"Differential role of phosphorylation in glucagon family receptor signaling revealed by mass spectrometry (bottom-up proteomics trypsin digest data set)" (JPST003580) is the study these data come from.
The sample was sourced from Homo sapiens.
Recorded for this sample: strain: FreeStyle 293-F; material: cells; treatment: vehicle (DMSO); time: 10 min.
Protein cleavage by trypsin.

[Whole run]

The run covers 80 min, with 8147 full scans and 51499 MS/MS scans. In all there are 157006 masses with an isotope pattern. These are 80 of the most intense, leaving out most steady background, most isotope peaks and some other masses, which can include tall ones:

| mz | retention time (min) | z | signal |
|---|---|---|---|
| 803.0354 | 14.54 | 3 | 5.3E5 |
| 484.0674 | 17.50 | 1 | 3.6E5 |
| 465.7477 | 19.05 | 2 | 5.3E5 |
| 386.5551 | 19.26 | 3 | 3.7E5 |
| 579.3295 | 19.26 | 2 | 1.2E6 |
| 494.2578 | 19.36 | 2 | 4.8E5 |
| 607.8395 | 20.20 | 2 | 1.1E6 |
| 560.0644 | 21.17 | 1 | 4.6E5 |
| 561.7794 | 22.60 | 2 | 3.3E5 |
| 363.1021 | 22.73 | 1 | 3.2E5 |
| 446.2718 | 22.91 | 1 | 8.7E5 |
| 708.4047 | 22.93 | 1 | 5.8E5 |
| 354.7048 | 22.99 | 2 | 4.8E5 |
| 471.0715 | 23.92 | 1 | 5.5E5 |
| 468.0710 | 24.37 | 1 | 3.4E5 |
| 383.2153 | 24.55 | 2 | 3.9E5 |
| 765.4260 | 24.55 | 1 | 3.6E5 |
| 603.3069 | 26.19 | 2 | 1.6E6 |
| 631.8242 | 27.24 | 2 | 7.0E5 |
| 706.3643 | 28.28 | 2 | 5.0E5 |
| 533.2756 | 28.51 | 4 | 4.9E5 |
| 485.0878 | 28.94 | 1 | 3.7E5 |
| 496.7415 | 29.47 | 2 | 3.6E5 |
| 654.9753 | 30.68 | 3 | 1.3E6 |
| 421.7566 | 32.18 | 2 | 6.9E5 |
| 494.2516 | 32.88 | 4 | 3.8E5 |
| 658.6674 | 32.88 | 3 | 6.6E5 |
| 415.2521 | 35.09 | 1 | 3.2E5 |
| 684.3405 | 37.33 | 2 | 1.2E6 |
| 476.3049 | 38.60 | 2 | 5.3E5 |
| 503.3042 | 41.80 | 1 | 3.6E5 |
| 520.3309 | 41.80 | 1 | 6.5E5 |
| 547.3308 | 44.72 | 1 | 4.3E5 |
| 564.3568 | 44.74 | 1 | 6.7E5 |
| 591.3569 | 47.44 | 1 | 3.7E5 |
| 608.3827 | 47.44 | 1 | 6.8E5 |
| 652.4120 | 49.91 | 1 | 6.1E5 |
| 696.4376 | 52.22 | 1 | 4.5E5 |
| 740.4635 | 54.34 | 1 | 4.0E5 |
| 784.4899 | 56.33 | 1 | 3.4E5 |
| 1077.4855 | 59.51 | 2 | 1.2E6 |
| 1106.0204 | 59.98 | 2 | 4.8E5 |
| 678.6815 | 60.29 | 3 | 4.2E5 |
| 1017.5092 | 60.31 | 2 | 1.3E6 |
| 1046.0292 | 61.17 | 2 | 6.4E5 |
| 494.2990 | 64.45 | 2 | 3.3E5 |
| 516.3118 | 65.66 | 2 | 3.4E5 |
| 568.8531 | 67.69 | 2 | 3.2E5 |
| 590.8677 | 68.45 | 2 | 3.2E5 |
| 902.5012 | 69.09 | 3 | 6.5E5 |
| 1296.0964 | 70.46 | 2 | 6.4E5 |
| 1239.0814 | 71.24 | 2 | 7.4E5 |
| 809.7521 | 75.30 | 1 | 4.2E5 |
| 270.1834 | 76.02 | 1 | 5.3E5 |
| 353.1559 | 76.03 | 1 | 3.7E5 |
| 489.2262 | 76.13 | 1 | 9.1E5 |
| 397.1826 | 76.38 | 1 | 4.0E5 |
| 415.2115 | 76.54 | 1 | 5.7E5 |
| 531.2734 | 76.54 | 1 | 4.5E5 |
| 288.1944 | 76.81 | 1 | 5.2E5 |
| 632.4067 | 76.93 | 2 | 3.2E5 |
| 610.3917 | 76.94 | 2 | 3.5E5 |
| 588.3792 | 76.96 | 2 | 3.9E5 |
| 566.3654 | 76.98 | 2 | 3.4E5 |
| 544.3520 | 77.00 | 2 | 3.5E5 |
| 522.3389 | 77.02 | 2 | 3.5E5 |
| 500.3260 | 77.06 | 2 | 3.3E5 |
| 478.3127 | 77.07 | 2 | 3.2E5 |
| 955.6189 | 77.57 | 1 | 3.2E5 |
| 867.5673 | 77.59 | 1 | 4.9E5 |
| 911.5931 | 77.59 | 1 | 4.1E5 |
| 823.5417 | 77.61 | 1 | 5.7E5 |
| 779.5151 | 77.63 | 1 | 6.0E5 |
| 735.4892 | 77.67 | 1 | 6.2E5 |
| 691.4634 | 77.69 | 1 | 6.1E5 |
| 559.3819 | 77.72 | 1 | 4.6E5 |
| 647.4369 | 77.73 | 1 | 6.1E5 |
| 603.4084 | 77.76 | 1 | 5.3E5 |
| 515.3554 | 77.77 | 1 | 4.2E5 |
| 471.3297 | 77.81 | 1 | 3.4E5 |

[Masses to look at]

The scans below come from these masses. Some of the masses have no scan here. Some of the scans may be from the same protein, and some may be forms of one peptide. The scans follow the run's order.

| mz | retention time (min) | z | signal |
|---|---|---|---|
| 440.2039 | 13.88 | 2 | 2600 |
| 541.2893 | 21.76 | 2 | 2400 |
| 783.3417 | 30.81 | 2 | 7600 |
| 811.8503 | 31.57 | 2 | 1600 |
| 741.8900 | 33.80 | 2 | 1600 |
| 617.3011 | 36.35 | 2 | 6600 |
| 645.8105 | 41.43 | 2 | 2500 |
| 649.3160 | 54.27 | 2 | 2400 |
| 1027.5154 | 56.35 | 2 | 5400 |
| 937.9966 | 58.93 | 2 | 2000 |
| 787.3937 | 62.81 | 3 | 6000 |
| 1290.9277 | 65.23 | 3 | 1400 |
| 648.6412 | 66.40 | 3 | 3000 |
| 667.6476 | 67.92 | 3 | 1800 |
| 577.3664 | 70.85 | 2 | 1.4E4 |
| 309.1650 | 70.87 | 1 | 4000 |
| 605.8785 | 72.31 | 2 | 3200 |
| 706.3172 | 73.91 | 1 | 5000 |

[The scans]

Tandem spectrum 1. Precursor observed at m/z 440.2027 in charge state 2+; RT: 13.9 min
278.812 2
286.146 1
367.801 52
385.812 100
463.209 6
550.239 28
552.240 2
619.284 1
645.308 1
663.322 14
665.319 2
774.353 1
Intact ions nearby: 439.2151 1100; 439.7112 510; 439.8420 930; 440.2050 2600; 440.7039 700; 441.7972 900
Suggested sequence: DTLSC[Carbamidomethyl]QR 99%
Source protein: Exportin-5 (XPO5, Q9HAV4)
Peak identities:
- y2-NH3, 286.146
- y3, 463.209
- y4, 550.239
- y5-H2O, 645.308
- y5, 663.322

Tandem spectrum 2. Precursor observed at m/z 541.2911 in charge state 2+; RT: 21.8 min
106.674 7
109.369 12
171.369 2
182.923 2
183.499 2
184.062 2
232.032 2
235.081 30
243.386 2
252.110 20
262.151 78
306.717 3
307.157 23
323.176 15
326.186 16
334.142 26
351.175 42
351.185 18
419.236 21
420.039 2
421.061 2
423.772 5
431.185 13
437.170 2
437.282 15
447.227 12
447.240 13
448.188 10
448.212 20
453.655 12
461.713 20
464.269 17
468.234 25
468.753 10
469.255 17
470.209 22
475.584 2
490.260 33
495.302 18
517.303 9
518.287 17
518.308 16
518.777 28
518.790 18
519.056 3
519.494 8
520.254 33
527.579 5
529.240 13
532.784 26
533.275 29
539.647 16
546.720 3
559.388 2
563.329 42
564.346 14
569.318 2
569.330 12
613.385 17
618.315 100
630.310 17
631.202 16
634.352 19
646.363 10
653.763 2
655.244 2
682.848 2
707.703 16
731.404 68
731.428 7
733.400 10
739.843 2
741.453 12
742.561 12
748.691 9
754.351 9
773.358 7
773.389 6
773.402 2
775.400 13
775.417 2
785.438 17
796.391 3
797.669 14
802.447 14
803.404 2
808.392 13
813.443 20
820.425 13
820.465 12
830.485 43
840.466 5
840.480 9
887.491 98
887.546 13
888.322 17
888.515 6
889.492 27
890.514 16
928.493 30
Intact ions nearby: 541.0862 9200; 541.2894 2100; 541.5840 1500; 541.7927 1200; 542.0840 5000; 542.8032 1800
Suggested sequence: [Carbamidomethyl]-HGVIVAADSR 80%; H[Carbamidomethyl]GVIVAADSR 5%
These differ only in where the modification sits.
Source protein: Proteasome subunit beta type-5 (PSMB5, P28074)
Peak identities (top candidate):
- b2, 252.110
- y2, 262.151
- b3, 351.175
- y4-NH3, 431.185
- y4, 448.212
- b4, 464.269
- parent-NH3++, 532.784
- b5, 563.329
- y6, 618.315
- y7, 731.404
- y8-NH3, 813.443
- b8, 820.425
- y8, 830.485
- y9, 887.491

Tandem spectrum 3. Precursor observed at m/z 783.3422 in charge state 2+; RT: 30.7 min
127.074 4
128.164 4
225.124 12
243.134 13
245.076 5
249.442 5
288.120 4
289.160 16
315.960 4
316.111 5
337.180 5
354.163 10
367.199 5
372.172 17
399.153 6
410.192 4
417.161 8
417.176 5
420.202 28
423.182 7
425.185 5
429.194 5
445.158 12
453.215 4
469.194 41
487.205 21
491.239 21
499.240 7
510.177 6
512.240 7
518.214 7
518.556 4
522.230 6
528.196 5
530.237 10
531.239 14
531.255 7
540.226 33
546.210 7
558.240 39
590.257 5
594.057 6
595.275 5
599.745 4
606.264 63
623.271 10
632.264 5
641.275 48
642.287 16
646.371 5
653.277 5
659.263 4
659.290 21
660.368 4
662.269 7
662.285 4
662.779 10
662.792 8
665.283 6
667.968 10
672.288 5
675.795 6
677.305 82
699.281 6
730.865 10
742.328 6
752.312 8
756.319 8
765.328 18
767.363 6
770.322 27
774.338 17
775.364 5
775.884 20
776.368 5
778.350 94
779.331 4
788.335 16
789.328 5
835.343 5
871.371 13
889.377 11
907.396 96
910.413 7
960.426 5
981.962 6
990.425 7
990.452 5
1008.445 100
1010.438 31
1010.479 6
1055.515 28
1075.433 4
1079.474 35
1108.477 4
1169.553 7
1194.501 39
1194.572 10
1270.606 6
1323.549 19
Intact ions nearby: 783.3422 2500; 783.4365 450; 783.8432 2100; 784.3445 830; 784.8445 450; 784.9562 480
Suggested sequence: ELEDATETADAMNR 99%
Source protein: Myosin-9 (MYH9, P35579)
Peak identities:
- b2-H2O, 225.124
- b2, 243.134
- int. ED, 245.076
- int. DAT, 288.120
- y2, 289.160
- int. EDA, 316.111
- b3-H2O, 354.163
- b3, 372.172
- int. EDAT, 417.161
- y3, 420.202
- int. LEDA, 429.194
- b4-H2O, 469.194
- b4, 487.205
- y4, 491.239
- y10-H2O++, 531.239
- b5-H2O, 540.226
- b5, 558.240
- y5, 606.264
- b6-H2O, 641.275
- y12-H2O++, 653.277
- b6, 659.290
- y12++, 662.285
- y6, 677.305
- b7-H2O, 770.322
- parent-H2O++, 774.338
- y7, 778.350
- b7, 788.335
- b8-H2O, 871.371
- b8, 889.377
- y8, 907.396
- b9, 960.426
- y9-H2O, 990.425
- y9, 1008.445
- b10, 1075.433
- y10, 1079.474
- y11, 1194.501
- y12, 1323.549

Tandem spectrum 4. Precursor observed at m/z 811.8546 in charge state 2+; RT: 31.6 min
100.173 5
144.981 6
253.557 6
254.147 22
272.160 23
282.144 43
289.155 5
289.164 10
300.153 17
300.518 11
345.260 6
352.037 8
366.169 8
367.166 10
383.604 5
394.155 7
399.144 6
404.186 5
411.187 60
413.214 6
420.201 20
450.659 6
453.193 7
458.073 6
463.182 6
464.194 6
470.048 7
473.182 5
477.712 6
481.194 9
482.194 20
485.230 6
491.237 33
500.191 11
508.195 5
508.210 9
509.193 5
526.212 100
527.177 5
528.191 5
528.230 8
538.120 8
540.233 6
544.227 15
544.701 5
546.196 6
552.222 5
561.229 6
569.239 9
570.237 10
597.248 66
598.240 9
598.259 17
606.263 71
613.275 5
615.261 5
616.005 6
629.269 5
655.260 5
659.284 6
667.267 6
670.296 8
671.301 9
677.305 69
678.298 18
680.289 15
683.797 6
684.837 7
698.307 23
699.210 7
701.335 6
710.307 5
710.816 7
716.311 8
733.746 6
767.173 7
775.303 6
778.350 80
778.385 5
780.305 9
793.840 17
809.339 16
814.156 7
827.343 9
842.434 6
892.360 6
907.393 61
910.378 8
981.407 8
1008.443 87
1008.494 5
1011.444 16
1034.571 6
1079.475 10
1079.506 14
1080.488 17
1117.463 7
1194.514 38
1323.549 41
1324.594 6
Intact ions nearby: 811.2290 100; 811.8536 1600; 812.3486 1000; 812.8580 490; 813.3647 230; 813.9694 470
Suggested sequence: [Carbamidomethyl]-ELEDATETADAMNR 25%; E[Carbamidomethyl]LEDATETADAMNR 20%; something else 55%
These differ only in where the modification sits.
Source protein: Myosin-9 (MYH9, P35579), if the peptide is right
Peak identities (top candidate):
- a2, 272.160
- b2-H2O, 282.144
- y2, 289.164
- b2, 300.153
- b3-H2O, 411.187
- y3, 420.201
- y4, 491.237
- b4-H2O, 526.212
- y10++, 540.233
- b4, 544.227
- b5-H2O, 597.248
- y5, 606.263
- b5, 615.261
- y6-H2O, 659.284
- y6, 677.305
- b6-H2O, 698.307
- y13-NH3++, 710.307
- b6, 716.311
- y7, 778.350
- b7-H2O, 827.343
- y8, 907.393
- y9, 1008.443
- y10, 1079.475
- y11, 1194.514
- y12, 1323.549

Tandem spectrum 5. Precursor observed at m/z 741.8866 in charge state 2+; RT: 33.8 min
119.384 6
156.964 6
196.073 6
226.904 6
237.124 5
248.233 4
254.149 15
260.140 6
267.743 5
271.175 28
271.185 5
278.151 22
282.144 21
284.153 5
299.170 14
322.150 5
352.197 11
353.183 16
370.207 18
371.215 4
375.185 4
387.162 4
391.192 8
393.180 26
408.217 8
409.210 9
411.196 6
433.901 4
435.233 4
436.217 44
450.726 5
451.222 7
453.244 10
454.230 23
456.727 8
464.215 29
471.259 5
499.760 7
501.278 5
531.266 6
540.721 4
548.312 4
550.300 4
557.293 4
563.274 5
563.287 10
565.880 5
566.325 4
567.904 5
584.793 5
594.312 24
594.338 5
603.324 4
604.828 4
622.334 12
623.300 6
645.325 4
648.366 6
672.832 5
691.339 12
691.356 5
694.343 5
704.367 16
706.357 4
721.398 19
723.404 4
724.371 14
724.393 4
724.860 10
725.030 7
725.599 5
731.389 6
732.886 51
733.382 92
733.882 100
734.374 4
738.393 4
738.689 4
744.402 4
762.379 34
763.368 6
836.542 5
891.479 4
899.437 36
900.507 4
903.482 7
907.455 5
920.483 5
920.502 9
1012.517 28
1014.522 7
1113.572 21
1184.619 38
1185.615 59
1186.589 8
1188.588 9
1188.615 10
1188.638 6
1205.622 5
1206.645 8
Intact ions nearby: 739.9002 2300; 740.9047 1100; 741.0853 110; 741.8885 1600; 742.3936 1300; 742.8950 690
Suggested sequence: [Carbamidomethyl]-QIATLHAQVADMK 60%; something else 40%
Source protein: Myosin-9 (MYH9, P35579), if the peptide is right
Peak identities:
- y2-H2O, 260.140
- a2, 271.175
- y2, 278.151
- b2-NH3, 282.144
- b2, 299.170
- b3-H2O, 352.197
- b3-NH3, 353.183
- b3, 370.207
- y3, 393.180
- b4-H2O, 453.244
- b4-NH3, 454.230
- y4, 464.215
- b4, 471.259
- b9-H2O++, 501.278
- y10++, 557.293
- y5, 563.287
- b5-H2O, 566.325
- b11-H2O++, 594.312
- b11++, 603.324
- y6, 691.339
- b6-NH3, 704.367
- b6, 721.398
- parent-H2O++, 732.886
- parent-NH3++, 733.382
- parent-NH3++ isotope, 733.882
- y7, 762.379
- y8, 899.437
- b8-NH3, 903.482
- b8, 920.502
- y9, 1012.517
- y10, 1113.572
- y11, 1184.619
- b11-NH3, 1188.588
- b11, 1205.622

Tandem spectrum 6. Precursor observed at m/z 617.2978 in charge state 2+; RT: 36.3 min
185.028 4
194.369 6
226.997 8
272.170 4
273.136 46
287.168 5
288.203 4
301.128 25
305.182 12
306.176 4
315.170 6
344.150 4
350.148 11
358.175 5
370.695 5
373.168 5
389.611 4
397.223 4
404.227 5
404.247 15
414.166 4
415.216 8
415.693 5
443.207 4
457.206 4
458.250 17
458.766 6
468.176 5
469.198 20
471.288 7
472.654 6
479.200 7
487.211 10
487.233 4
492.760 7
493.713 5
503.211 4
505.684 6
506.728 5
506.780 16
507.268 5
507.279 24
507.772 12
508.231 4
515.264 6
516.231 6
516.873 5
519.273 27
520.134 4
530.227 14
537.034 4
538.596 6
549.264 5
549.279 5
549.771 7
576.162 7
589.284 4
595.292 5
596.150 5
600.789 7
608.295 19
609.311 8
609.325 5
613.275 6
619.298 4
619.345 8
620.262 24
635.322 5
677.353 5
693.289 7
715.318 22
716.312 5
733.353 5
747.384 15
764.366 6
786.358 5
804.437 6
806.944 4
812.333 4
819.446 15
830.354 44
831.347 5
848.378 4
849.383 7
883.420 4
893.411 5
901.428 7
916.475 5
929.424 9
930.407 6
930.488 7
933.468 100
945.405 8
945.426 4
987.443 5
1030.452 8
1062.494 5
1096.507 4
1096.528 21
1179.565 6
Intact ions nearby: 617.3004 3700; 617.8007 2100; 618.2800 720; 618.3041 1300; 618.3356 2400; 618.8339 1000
Suggested sequence: HYWEVDVTGK 99%
Source protein: E3 ubiquitin-protein ligase TRIM21 (TRIM21, P19474)
Peak identities:
- a2, 273.136
- y3-H2O, 287.168
- b2, 301.128
- y3, 305.182
- int. YW, 350.148
- int. DVTG, 373.168
- y4, 404.247
- int. VDVT, 415.216
- b3-H2O, 469.198
- b3, 487.211
- b8-H2O++, 506.728
- y5, 519.273
- int. WEVD, 530.227
- parent-H2O++, 608.295
- b5, 715.318
- y7, 747.384
- b6-H2O, 812.333
- b6, 830.354
- b7, 929.424
- y8, 933.468
- b8, 1030.452
- y9, 1096.528

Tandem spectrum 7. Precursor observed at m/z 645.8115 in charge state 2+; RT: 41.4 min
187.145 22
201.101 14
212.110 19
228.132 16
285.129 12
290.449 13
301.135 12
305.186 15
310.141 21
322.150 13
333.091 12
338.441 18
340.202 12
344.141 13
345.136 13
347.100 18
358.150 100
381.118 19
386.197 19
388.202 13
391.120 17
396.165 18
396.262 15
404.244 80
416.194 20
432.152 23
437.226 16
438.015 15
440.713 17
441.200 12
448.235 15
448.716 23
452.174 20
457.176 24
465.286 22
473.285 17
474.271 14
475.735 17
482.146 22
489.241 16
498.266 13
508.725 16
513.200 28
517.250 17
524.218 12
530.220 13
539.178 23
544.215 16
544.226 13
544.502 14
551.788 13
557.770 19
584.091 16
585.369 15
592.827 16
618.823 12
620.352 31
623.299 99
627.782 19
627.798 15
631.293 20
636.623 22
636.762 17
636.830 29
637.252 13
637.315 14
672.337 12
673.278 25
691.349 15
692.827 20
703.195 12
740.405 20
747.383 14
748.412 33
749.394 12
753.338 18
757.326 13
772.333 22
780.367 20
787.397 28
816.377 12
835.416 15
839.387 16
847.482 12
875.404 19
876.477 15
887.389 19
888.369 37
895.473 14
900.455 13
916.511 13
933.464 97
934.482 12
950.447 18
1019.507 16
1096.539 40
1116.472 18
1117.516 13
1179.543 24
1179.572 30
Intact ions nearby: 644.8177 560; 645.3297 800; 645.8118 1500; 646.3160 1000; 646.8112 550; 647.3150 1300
Compared with scan 6, this peptide measures about 57.03 Da heavier. The peaks in common include scan 6's y3, y4, y7, y8 and y9. Shifted by that mass: that scan's b2 to 358.150, b3 to 544.226, b5 to 772.333.
Suggested sequence: [Carbamidomethyl]-HYWEVDVTGK 65%; H[Carbamidomethyl]YWEVDVTGK 20%
These differ only in where the modification sits.
Source protein: E3 ubiquitin-protein ligase TRIM21 (TRIM21, P19474)
Peak identities (top candidate):
- y3, 305.186
- b2, 358.150
- y4, 404.244
- b3, 544.226
- b4, 673.278
- y7, 747.383
- b5, 772.333
- y8, 933.464
- y9, 1096.539

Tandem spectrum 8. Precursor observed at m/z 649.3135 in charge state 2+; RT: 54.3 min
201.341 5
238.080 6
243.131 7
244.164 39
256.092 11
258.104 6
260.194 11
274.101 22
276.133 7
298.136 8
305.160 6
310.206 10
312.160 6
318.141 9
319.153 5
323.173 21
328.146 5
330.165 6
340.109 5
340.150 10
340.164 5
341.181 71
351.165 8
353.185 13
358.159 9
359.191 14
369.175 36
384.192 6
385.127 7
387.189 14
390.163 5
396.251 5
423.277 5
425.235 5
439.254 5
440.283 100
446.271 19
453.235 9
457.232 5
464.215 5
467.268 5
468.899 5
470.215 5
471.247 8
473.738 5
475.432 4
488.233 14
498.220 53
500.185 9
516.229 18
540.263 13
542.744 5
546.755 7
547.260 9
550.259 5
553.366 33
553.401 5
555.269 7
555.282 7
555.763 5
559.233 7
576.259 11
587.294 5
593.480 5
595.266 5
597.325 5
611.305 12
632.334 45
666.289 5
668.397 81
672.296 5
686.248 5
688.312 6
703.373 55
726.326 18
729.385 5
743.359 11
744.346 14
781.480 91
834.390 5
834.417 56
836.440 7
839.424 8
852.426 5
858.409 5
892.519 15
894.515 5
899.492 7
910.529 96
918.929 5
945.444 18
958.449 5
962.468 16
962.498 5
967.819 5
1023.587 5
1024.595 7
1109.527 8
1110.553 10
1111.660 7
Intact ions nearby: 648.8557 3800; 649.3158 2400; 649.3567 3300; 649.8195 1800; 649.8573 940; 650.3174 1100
Suggested sequence: TSFQMAGEWLK 99%
Source protein: Exportin-5 (XPO5, Q9HAV4)
Peak identities:
- y2, 260.194
- b3-H2O, 318.141
- y3, 446.271
- b4, 464.215
- y9-NH3++, 546.755
- y9-NH3++ isotope, 547.260
- y9++, 555.282
- b5, 595.266
- y5, 632.334
- b6, 666.289
- y6, 703.373
- y7, 834.417
- y8-NH3, 945.444
- y8, 962.468
- y9, 1109.527
Looks chimeric with: EGSIEIDIPVPK, 2+, precursor 648.86. Ions: y2 244.164, b3 274.101, y4 440.283, b5 516.229, y5 553.366, y6 668.397, y7 781.480

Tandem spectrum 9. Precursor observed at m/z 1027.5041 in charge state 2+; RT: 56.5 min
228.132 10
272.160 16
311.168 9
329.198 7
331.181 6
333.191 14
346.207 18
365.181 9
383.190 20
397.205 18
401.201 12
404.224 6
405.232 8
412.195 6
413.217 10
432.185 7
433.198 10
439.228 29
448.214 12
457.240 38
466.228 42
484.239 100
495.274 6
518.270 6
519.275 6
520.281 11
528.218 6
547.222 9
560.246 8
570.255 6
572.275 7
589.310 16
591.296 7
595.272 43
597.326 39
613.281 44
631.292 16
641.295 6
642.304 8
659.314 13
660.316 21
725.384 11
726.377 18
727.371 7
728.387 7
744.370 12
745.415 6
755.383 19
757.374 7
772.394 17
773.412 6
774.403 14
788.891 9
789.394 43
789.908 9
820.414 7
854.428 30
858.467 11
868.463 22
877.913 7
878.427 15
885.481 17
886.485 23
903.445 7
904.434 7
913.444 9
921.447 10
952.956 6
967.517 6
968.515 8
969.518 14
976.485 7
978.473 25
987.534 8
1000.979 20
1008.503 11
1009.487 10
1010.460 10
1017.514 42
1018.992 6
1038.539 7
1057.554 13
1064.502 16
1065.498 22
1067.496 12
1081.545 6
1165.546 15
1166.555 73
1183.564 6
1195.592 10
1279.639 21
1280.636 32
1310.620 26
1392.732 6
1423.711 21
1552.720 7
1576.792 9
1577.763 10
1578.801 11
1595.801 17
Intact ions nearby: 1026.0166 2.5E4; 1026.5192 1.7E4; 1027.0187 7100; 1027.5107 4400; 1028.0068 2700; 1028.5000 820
Suggested sequence: [Carbamidomethyl]-ELTTEIDNNIEQISSYK 70%; something else 30%
Source protein: Keratin, type I cytoskeletal 10 (KRT10, P13645) (or a close relative), a common contaminant, if the peptide is right
Peak identities:
- a2, 272.160
- b3-H2O, 383.190
- y3, 397.205
- b3, 401.201
- y4-H2O, 466.228
- y4, 484.239
- y5, 597.326
- b5-H2O, 613.281
- b5, 631.292
- y6, 725.384
- b6-H2O, 726.377
- b6, 744.370
- y7, 854.428
- y15++, 877.913
- y8, 967.517
- parent-NH3++, 1018.992
- y9, 1081.545
- b10-NH3, 1183.564
- y10, 1195.592
- y11, 1310.620
- y12, 1423.711
- y13, 1552.720

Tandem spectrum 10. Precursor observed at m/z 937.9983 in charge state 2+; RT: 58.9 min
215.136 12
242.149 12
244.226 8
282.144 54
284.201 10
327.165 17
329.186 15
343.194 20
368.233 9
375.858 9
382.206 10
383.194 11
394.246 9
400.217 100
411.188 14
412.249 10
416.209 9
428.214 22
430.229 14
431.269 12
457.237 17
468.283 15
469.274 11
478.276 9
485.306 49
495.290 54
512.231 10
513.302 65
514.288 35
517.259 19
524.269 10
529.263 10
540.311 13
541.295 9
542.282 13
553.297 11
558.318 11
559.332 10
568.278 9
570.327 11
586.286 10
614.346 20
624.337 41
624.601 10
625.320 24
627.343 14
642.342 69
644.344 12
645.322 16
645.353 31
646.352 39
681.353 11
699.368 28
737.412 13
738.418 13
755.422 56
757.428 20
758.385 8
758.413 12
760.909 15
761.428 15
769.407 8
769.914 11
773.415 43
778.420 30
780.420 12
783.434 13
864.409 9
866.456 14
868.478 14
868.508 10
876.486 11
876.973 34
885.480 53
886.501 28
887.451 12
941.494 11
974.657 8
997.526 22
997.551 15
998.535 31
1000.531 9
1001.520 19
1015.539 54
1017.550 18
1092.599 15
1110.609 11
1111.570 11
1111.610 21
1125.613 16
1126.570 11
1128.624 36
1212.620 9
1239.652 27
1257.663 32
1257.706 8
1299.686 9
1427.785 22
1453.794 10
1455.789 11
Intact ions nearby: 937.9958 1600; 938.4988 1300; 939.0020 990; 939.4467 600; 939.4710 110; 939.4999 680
Suggested sequence: no reliable match

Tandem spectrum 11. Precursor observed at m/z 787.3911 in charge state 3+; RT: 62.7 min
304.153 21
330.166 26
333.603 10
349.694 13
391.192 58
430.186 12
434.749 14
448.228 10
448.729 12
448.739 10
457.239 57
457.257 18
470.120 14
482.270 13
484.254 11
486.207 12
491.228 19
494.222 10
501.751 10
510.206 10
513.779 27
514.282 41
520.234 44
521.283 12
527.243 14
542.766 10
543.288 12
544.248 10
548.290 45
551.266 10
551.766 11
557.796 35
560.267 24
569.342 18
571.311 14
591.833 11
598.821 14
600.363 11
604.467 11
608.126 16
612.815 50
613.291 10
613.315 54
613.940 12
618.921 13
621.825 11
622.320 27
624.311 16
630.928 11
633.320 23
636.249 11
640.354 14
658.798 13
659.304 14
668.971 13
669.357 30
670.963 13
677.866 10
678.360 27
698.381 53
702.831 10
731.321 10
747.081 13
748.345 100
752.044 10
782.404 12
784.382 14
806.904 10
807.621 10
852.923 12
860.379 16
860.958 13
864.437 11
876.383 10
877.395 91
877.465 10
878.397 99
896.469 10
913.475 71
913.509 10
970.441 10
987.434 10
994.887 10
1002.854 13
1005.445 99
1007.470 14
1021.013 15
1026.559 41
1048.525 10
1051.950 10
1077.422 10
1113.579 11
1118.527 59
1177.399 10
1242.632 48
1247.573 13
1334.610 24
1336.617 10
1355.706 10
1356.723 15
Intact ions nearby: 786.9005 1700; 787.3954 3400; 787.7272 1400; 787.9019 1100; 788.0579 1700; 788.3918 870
Suggested sequence: [Carbamidomethyl]-IRELESQISELQEDLESER 55%; IRE[Carbamidomethyl]LESQISELQEDLESER 15%; something else 30%
These differ only in where the modification sits.
Source protein: Myosin-9 (MYH9, P35579), if the peptide is right
Peak identities (top candidate):
- int. LES, 330.166
- b5++, 349.694
- y3, 391.192
- y7-H2O++, 430.186
- b7-H2O++, 448.228
- b7-NH3++, 448.729
- b7++, 457.239
- y8-H2O++, 494.222
- b8++, 513.779
- y4, 520.234
- b9-H2O++, 548.290
- b4, 569.342
- b10-H2O++, 612.815
- b10-NH3++, 613.315
- b10++, 621.825
- y5, 633.320
- y11-H2O++, 658.798
- y11-NH3++, 659.304
- b11-H2O++, 669.357
- b11++, 678.360
- b5, 698.381
- y6-NH3, 731.321
- y6, 748.345
- b13++, 806.904
- b14++, 864.437
- y7, 877.395
- y7 isotope, 878.397
- b7, 913.475
- y8-H2O, 987.434
- y8, 1005.445
- b8, 1026.559
- b9, 1113.579
- y9, 1118.527
- b10, 1242.632
- y10, 1247.573
- y11, 1334.610
- b11, 1355.706

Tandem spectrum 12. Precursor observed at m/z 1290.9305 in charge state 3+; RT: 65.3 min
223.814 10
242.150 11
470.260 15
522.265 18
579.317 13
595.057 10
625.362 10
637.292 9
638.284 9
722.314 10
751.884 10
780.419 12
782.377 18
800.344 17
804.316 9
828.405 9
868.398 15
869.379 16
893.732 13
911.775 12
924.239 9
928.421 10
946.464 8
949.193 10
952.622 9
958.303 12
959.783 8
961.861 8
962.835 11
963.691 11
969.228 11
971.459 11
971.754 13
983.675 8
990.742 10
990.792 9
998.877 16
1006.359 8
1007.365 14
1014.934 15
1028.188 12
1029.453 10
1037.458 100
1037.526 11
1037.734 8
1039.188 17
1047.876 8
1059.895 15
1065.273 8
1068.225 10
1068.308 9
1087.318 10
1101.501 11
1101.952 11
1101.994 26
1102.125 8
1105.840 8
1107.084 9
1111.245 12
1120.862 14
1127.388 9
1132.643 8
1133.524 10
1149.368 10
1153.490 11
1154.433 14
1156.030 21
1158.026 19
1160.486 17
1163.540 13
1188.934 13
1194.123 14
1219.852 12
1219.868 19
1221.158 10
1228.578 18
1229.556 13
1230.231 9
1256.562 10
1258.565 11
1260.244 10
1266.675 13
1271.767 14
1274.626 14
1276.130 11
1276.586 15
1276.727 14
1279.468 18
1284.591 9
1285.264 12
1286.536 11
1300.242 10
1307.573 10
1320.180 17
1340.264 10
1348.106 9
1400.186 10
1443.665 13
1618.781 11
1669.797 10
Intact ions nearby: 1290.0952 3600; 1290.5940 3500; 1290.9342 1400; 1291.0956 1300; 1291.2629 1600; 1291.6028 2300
Suggested sequence: NLELSPEGEEQESLLQPDQPSPEFTFQYDPSYR at M+1 80%; something else 20%
Source protein: G-protein coupled receptor-associated sorting protein 2 (GPRASP2, Q96D09), if the peptide is right
Peak identities:
- b4, 470.260
- y4, 522.265
- y5, 637.292
- y6, 800.344
- y7, 928.421
- y17++, 1037.458
- y18++, 1101.501
- y18++ isotope, 1101.994
- y19++, 1158.026
- parent-H2O+++, 1284.591

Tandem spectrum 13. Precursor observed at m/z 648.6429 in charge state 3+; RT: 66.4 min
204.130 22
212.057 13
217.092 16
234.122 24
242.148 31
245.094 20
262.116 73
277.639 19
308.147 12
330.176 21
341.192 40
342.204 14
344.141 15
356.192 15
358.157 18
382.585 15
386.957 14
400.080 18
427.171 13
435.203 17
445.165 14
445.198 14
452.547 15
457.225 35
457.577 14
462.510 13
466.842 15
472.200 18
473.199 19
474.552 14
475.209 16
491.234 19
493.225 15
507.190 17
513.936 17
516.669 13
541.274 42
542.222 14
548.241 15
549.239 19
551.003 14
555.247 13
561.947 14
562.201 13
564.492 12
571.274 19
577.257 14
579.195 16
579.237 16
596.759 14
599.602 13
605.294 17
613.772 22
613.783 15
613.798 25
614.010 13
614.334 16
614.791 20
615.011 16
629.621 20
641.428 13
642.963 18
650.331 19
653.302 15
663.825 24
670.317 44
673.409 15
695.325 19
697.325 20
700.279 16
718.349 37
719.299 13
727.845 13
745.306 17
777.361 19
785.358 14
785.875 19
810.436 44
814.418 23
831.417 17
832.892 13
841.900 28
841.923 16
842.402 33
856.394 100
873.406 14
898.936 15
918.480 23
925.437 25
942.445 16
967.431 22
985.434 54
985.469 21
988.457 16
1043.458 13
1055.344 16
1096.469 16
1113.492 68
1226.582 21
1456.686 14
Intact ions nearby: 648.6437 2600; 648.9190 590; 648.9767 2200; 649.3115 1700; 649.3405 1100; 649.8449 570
Suggested sequence: FNIDEVLQEWEAEHGK 99%
Source protein: REST corepressor 1 (RCOR1, Q9UKL0)
Peak identities:
- a2, 234.122
- b2-NH3, 245.094
- b2, 262.116
- y3, 341.192
- int. EVL, 342.204
- int. IDE, 358.157
- int. IDEV, 457.225
- int. NIDE, 472.200
- b4-NH3, 473.199
- y8++, 493.225
- y5, 541.274
- y9-H2O++, 548.241
- y10++, 613.798
- parent-NH3+++, 642.963
- y6, 670.317
- b6, 718.349
- y12++, 727.845
- y13++, 785.358
- b7, 831.417
- y14-H2O++, 832.892
- y14++, 841.900
- y14++ isotope, 842.402
- y7, 856.394
- y15++, 898.936
- b8-NH3, 942.445
- y8-H2O, 967.431
- y8, 985.434
- y9-NH3, 1096.469
- y9, 1113.492
- y10, 1226.582
- b12-H2O, 1456.686

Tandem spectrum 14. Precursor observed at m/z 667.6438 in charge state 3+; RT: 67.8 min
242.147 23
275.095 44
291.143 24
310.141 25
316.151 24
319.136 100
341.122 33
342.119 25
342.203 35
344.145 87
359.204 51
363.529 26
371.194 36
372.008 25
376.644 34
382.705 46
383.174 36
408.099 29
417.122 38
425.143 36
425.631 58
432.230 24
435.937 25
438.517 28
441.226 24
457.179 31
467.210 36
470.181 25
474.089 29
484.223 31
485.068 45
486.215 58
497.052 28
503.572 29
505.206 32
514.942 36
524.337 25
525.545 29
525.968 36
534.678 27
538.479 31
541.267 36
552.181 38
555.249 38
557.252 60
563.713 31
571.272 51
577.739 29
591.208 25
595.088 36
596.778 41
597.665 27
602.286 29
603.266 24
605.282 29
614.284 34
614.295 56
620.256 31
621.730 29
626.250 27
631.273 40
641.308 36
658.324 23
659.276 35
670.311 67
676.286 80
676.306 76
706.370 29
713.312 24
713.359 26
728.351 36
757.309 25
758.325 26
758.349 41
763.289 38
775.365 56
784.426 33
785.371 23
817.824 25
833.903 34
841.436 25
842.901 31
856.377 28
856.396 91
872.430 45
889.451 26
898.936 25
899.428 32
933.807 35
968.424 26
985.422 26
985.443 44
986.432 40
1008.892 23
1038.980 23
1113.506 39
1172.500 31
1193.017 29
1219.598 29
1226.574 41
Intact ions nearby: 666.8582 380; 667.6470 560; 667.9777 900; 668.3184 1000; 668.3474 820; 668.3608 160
Against scan 13, this peptide measures about 57.00 Da heavier. Shared peaks include scan 13's y5, y6, y7, y8, y9, y10, y13++ and y15++. Moved by the same mass: scan 13's b6 to 775.365.
Suggested sequence: [Carbamidomethyl]-FNIDEVLQEWEAEHGK 85%; something else 15%
Source protein: REST corepressor 1 (RCOR1, Q9UKL0)
Peak identities:
- a2, 291.143
- b2, 319.136
- int. EVL, 342.203
- int. DEV, 344.145
- int. LQE, 371.194
- b3, 432.230
- y8-H2O++, 484.223
- y5, 541.267
- y9++, 557.252
- y10-NH3++, 605.282
- b5-NH3, 659.276
- y6, 670.311
- b5, 676.286
- b6-NH3, 758.325
- b6, 775.365
- y13++, 785.371
- y7, 856.396
- y15++, 898.936
- y8-NH3, 968.424
- y8, 985.443
- y9, 1113.506
- y10, 1226.574

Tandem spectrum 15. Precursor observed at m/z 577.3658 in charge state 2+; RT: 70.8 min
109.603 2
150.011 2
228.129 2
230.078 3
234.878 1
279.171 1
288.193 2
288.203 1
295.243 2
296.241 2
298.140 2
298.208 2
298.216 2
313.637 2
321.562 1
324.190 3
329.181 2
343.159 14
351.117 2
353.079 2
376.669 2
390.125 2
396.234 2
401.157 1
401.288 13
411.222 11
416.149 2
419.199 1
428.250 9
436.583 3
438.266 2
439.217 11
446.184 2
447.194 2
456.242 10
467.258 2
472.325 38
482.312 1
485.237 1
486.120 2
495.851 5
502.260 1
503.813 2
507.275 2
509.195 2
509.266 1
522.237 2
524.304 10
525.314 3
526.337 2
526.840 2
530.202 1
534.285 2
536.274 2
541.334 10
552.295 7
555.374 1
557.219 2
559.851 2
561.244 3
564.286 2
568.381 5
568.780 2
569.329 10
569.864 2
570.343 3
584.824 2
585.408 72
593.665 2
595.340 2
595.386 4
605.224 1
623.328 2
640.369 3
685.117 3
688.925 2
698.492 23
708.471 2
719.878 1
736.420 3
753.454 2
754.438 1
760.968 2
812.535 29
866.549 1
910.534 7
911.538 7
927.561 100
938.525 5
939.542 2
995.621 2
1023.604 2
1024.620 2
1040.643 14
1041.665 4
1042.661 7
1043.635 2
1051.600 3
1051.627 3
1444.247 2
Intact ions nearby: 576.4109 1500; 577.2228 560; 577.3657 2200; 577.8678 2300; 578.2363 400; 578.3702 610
Suggested sequence: LLDNLLALIR 99%
Source protein: Exportin-5 (XPO5, Q9HAV4)
Peak identities:
- int. DN, 230.078
- y2, 288.203
- b3-H2O, 324.190
- int. LDN, 343.159
- y3, 401.288
- a4, 428.250
- b4-NH3, 439.217
- b4, 456.242
- y4, 472.325
- a5, 541.334
- y5-NH3, 568.381
- b5, 569.329
- y5, 585.408
- y6, 698.492
- b7-NH3, 736.420
- b7, 753.454
- y7, 812.535
- y8-NH3, 910.534
- y8-NH3 isotope, 911.538
- y8, 927.561
- y9, 1040.643

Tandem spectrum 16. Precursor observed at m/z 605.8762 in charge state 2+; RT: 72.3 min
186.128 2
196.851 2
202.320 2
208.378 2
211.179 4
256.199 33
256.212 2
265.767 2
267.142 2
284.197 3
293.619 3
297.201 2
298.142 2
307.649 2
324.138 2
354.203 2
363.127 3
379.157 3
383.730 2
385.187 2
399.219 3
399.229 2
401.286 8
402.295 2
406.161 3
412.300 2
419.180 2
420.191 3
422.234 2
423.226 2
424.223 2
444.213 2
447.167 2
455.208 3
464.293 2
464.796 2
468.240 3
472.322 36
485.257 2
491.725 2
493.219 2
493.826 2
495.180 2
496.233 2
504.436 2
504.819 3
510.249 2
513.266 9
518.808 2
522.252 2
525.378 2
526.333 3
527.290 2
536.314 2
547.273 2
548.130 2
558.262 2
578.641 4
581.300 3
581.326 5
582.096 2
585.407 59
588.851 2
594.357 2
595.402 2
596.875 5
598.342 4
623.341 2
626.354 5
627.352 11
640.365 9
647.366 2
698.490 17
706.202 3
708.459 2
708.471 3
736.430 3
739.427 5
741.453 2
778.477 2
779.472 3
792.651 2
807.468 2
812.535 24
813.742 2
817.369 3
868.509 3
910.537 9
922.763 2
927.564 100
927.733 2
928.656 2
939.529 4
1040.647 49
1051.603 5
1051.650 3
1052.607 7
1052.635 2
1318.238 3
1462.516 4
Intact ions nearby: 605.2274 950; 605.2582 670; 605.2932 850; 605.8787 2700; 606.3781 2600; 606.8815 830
Against scan 15, the neutral mass is about 57.02 Da heavier. Recurring here: scan 15's y3, y4, y5, y6, y7, y8 and y9. Shifted by that mass: that scan's b4 to 513.266, b5 to 626.354.
Suggested sequence: [Carbamidomethyl]-LLDNLLALIR 85%; something else 15%
Source protein: Exportin-5 (XPO5, Q9HAV4)
Peak identities:
- a2, 256.199
- b2, 284.197
- b3, 399.219
- y3, 401.286
- y8++, 464.293
- y4, 472.322
- b4-NH3, 496.233
- b4, 513.266
- y5, 585.407
- parent-H2O++, 596.875
- b5, 626.354
- y6, 698.490
- b6, 739.427
- y7, 812.535
- y8-NH3, 910.537
- y8, 927.564
- y9, 1040.647

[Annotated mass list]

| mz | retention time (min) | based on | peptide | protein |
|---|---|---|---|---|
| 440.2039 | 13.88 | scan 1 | DTLSC[Carbamidomethyl]QR | XPO5 |
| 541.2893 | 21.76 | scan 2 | [Carbamidomethyl]-HGVIVAADSR (site uncertain) | PSMB5 |
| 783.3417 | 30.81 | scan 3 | ELEDATETADAMNR | MYH9 |
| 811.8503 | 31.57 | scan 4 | [Carbamidomethyl]-ELEDATETADAMNR (only a guess) | MYH9, if the peptide is right |
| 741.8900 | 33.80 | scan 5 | [Carbamidomethyl]-QIATLHAQVADMK (uncertain) | MYH9, if the peptide is right |
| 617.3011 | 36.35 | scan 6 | HYWEVDVTGK | TRIM21 |
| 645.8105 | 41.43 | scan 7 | [Carbamidomethyl]-HYWEVDVTGK (site uncertain) | TRIM21 |
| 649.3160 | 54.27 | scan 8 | TSFQMAGEWLK | XPO5 |
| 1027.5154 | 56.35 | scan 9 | [Carbamidomethyl]-ELTTEIDNNIEQISSYK (uncertain) | KRT10 (or a close relative), a contaminant, if the peptide is right |
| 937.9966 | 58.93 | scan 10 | unknown | - |
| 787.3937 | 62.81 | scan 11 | [Carbamidomethyl]-IRELESQISELQEDLESER (uncertain) | MYH9, if the peptide is right |
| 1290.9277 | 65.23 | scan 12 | NLELSPEGEEQESLLQPDQPSPEFTFQYDPSYR at M+1 (uncertain) | GPRASP2, if the peptide is right |
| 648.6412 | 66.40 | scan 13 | FNIDEVLQEWEAEHGK | RCOR1 |
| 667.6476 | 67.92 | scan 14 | [Carbamidomethyl]-FNIDEVLQEWEAEHGK | RCOR1 |
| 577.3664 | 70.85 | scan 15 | LLDNLLALIR | XPO5 |
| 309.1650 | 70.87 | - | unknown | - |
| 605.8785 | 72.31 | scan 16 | [Carbamidomethyl]-LLDNLLALIR | XPO5 |
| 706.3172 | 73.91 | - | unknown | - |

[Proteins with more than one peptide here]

- Scans 1, 8, 15 and 16: 3 peptides of Exportin-5 (XPO5, Q9HAV4). These scans cover residues 457-467, 772-781 and 1040-1046 of its 1204 residues.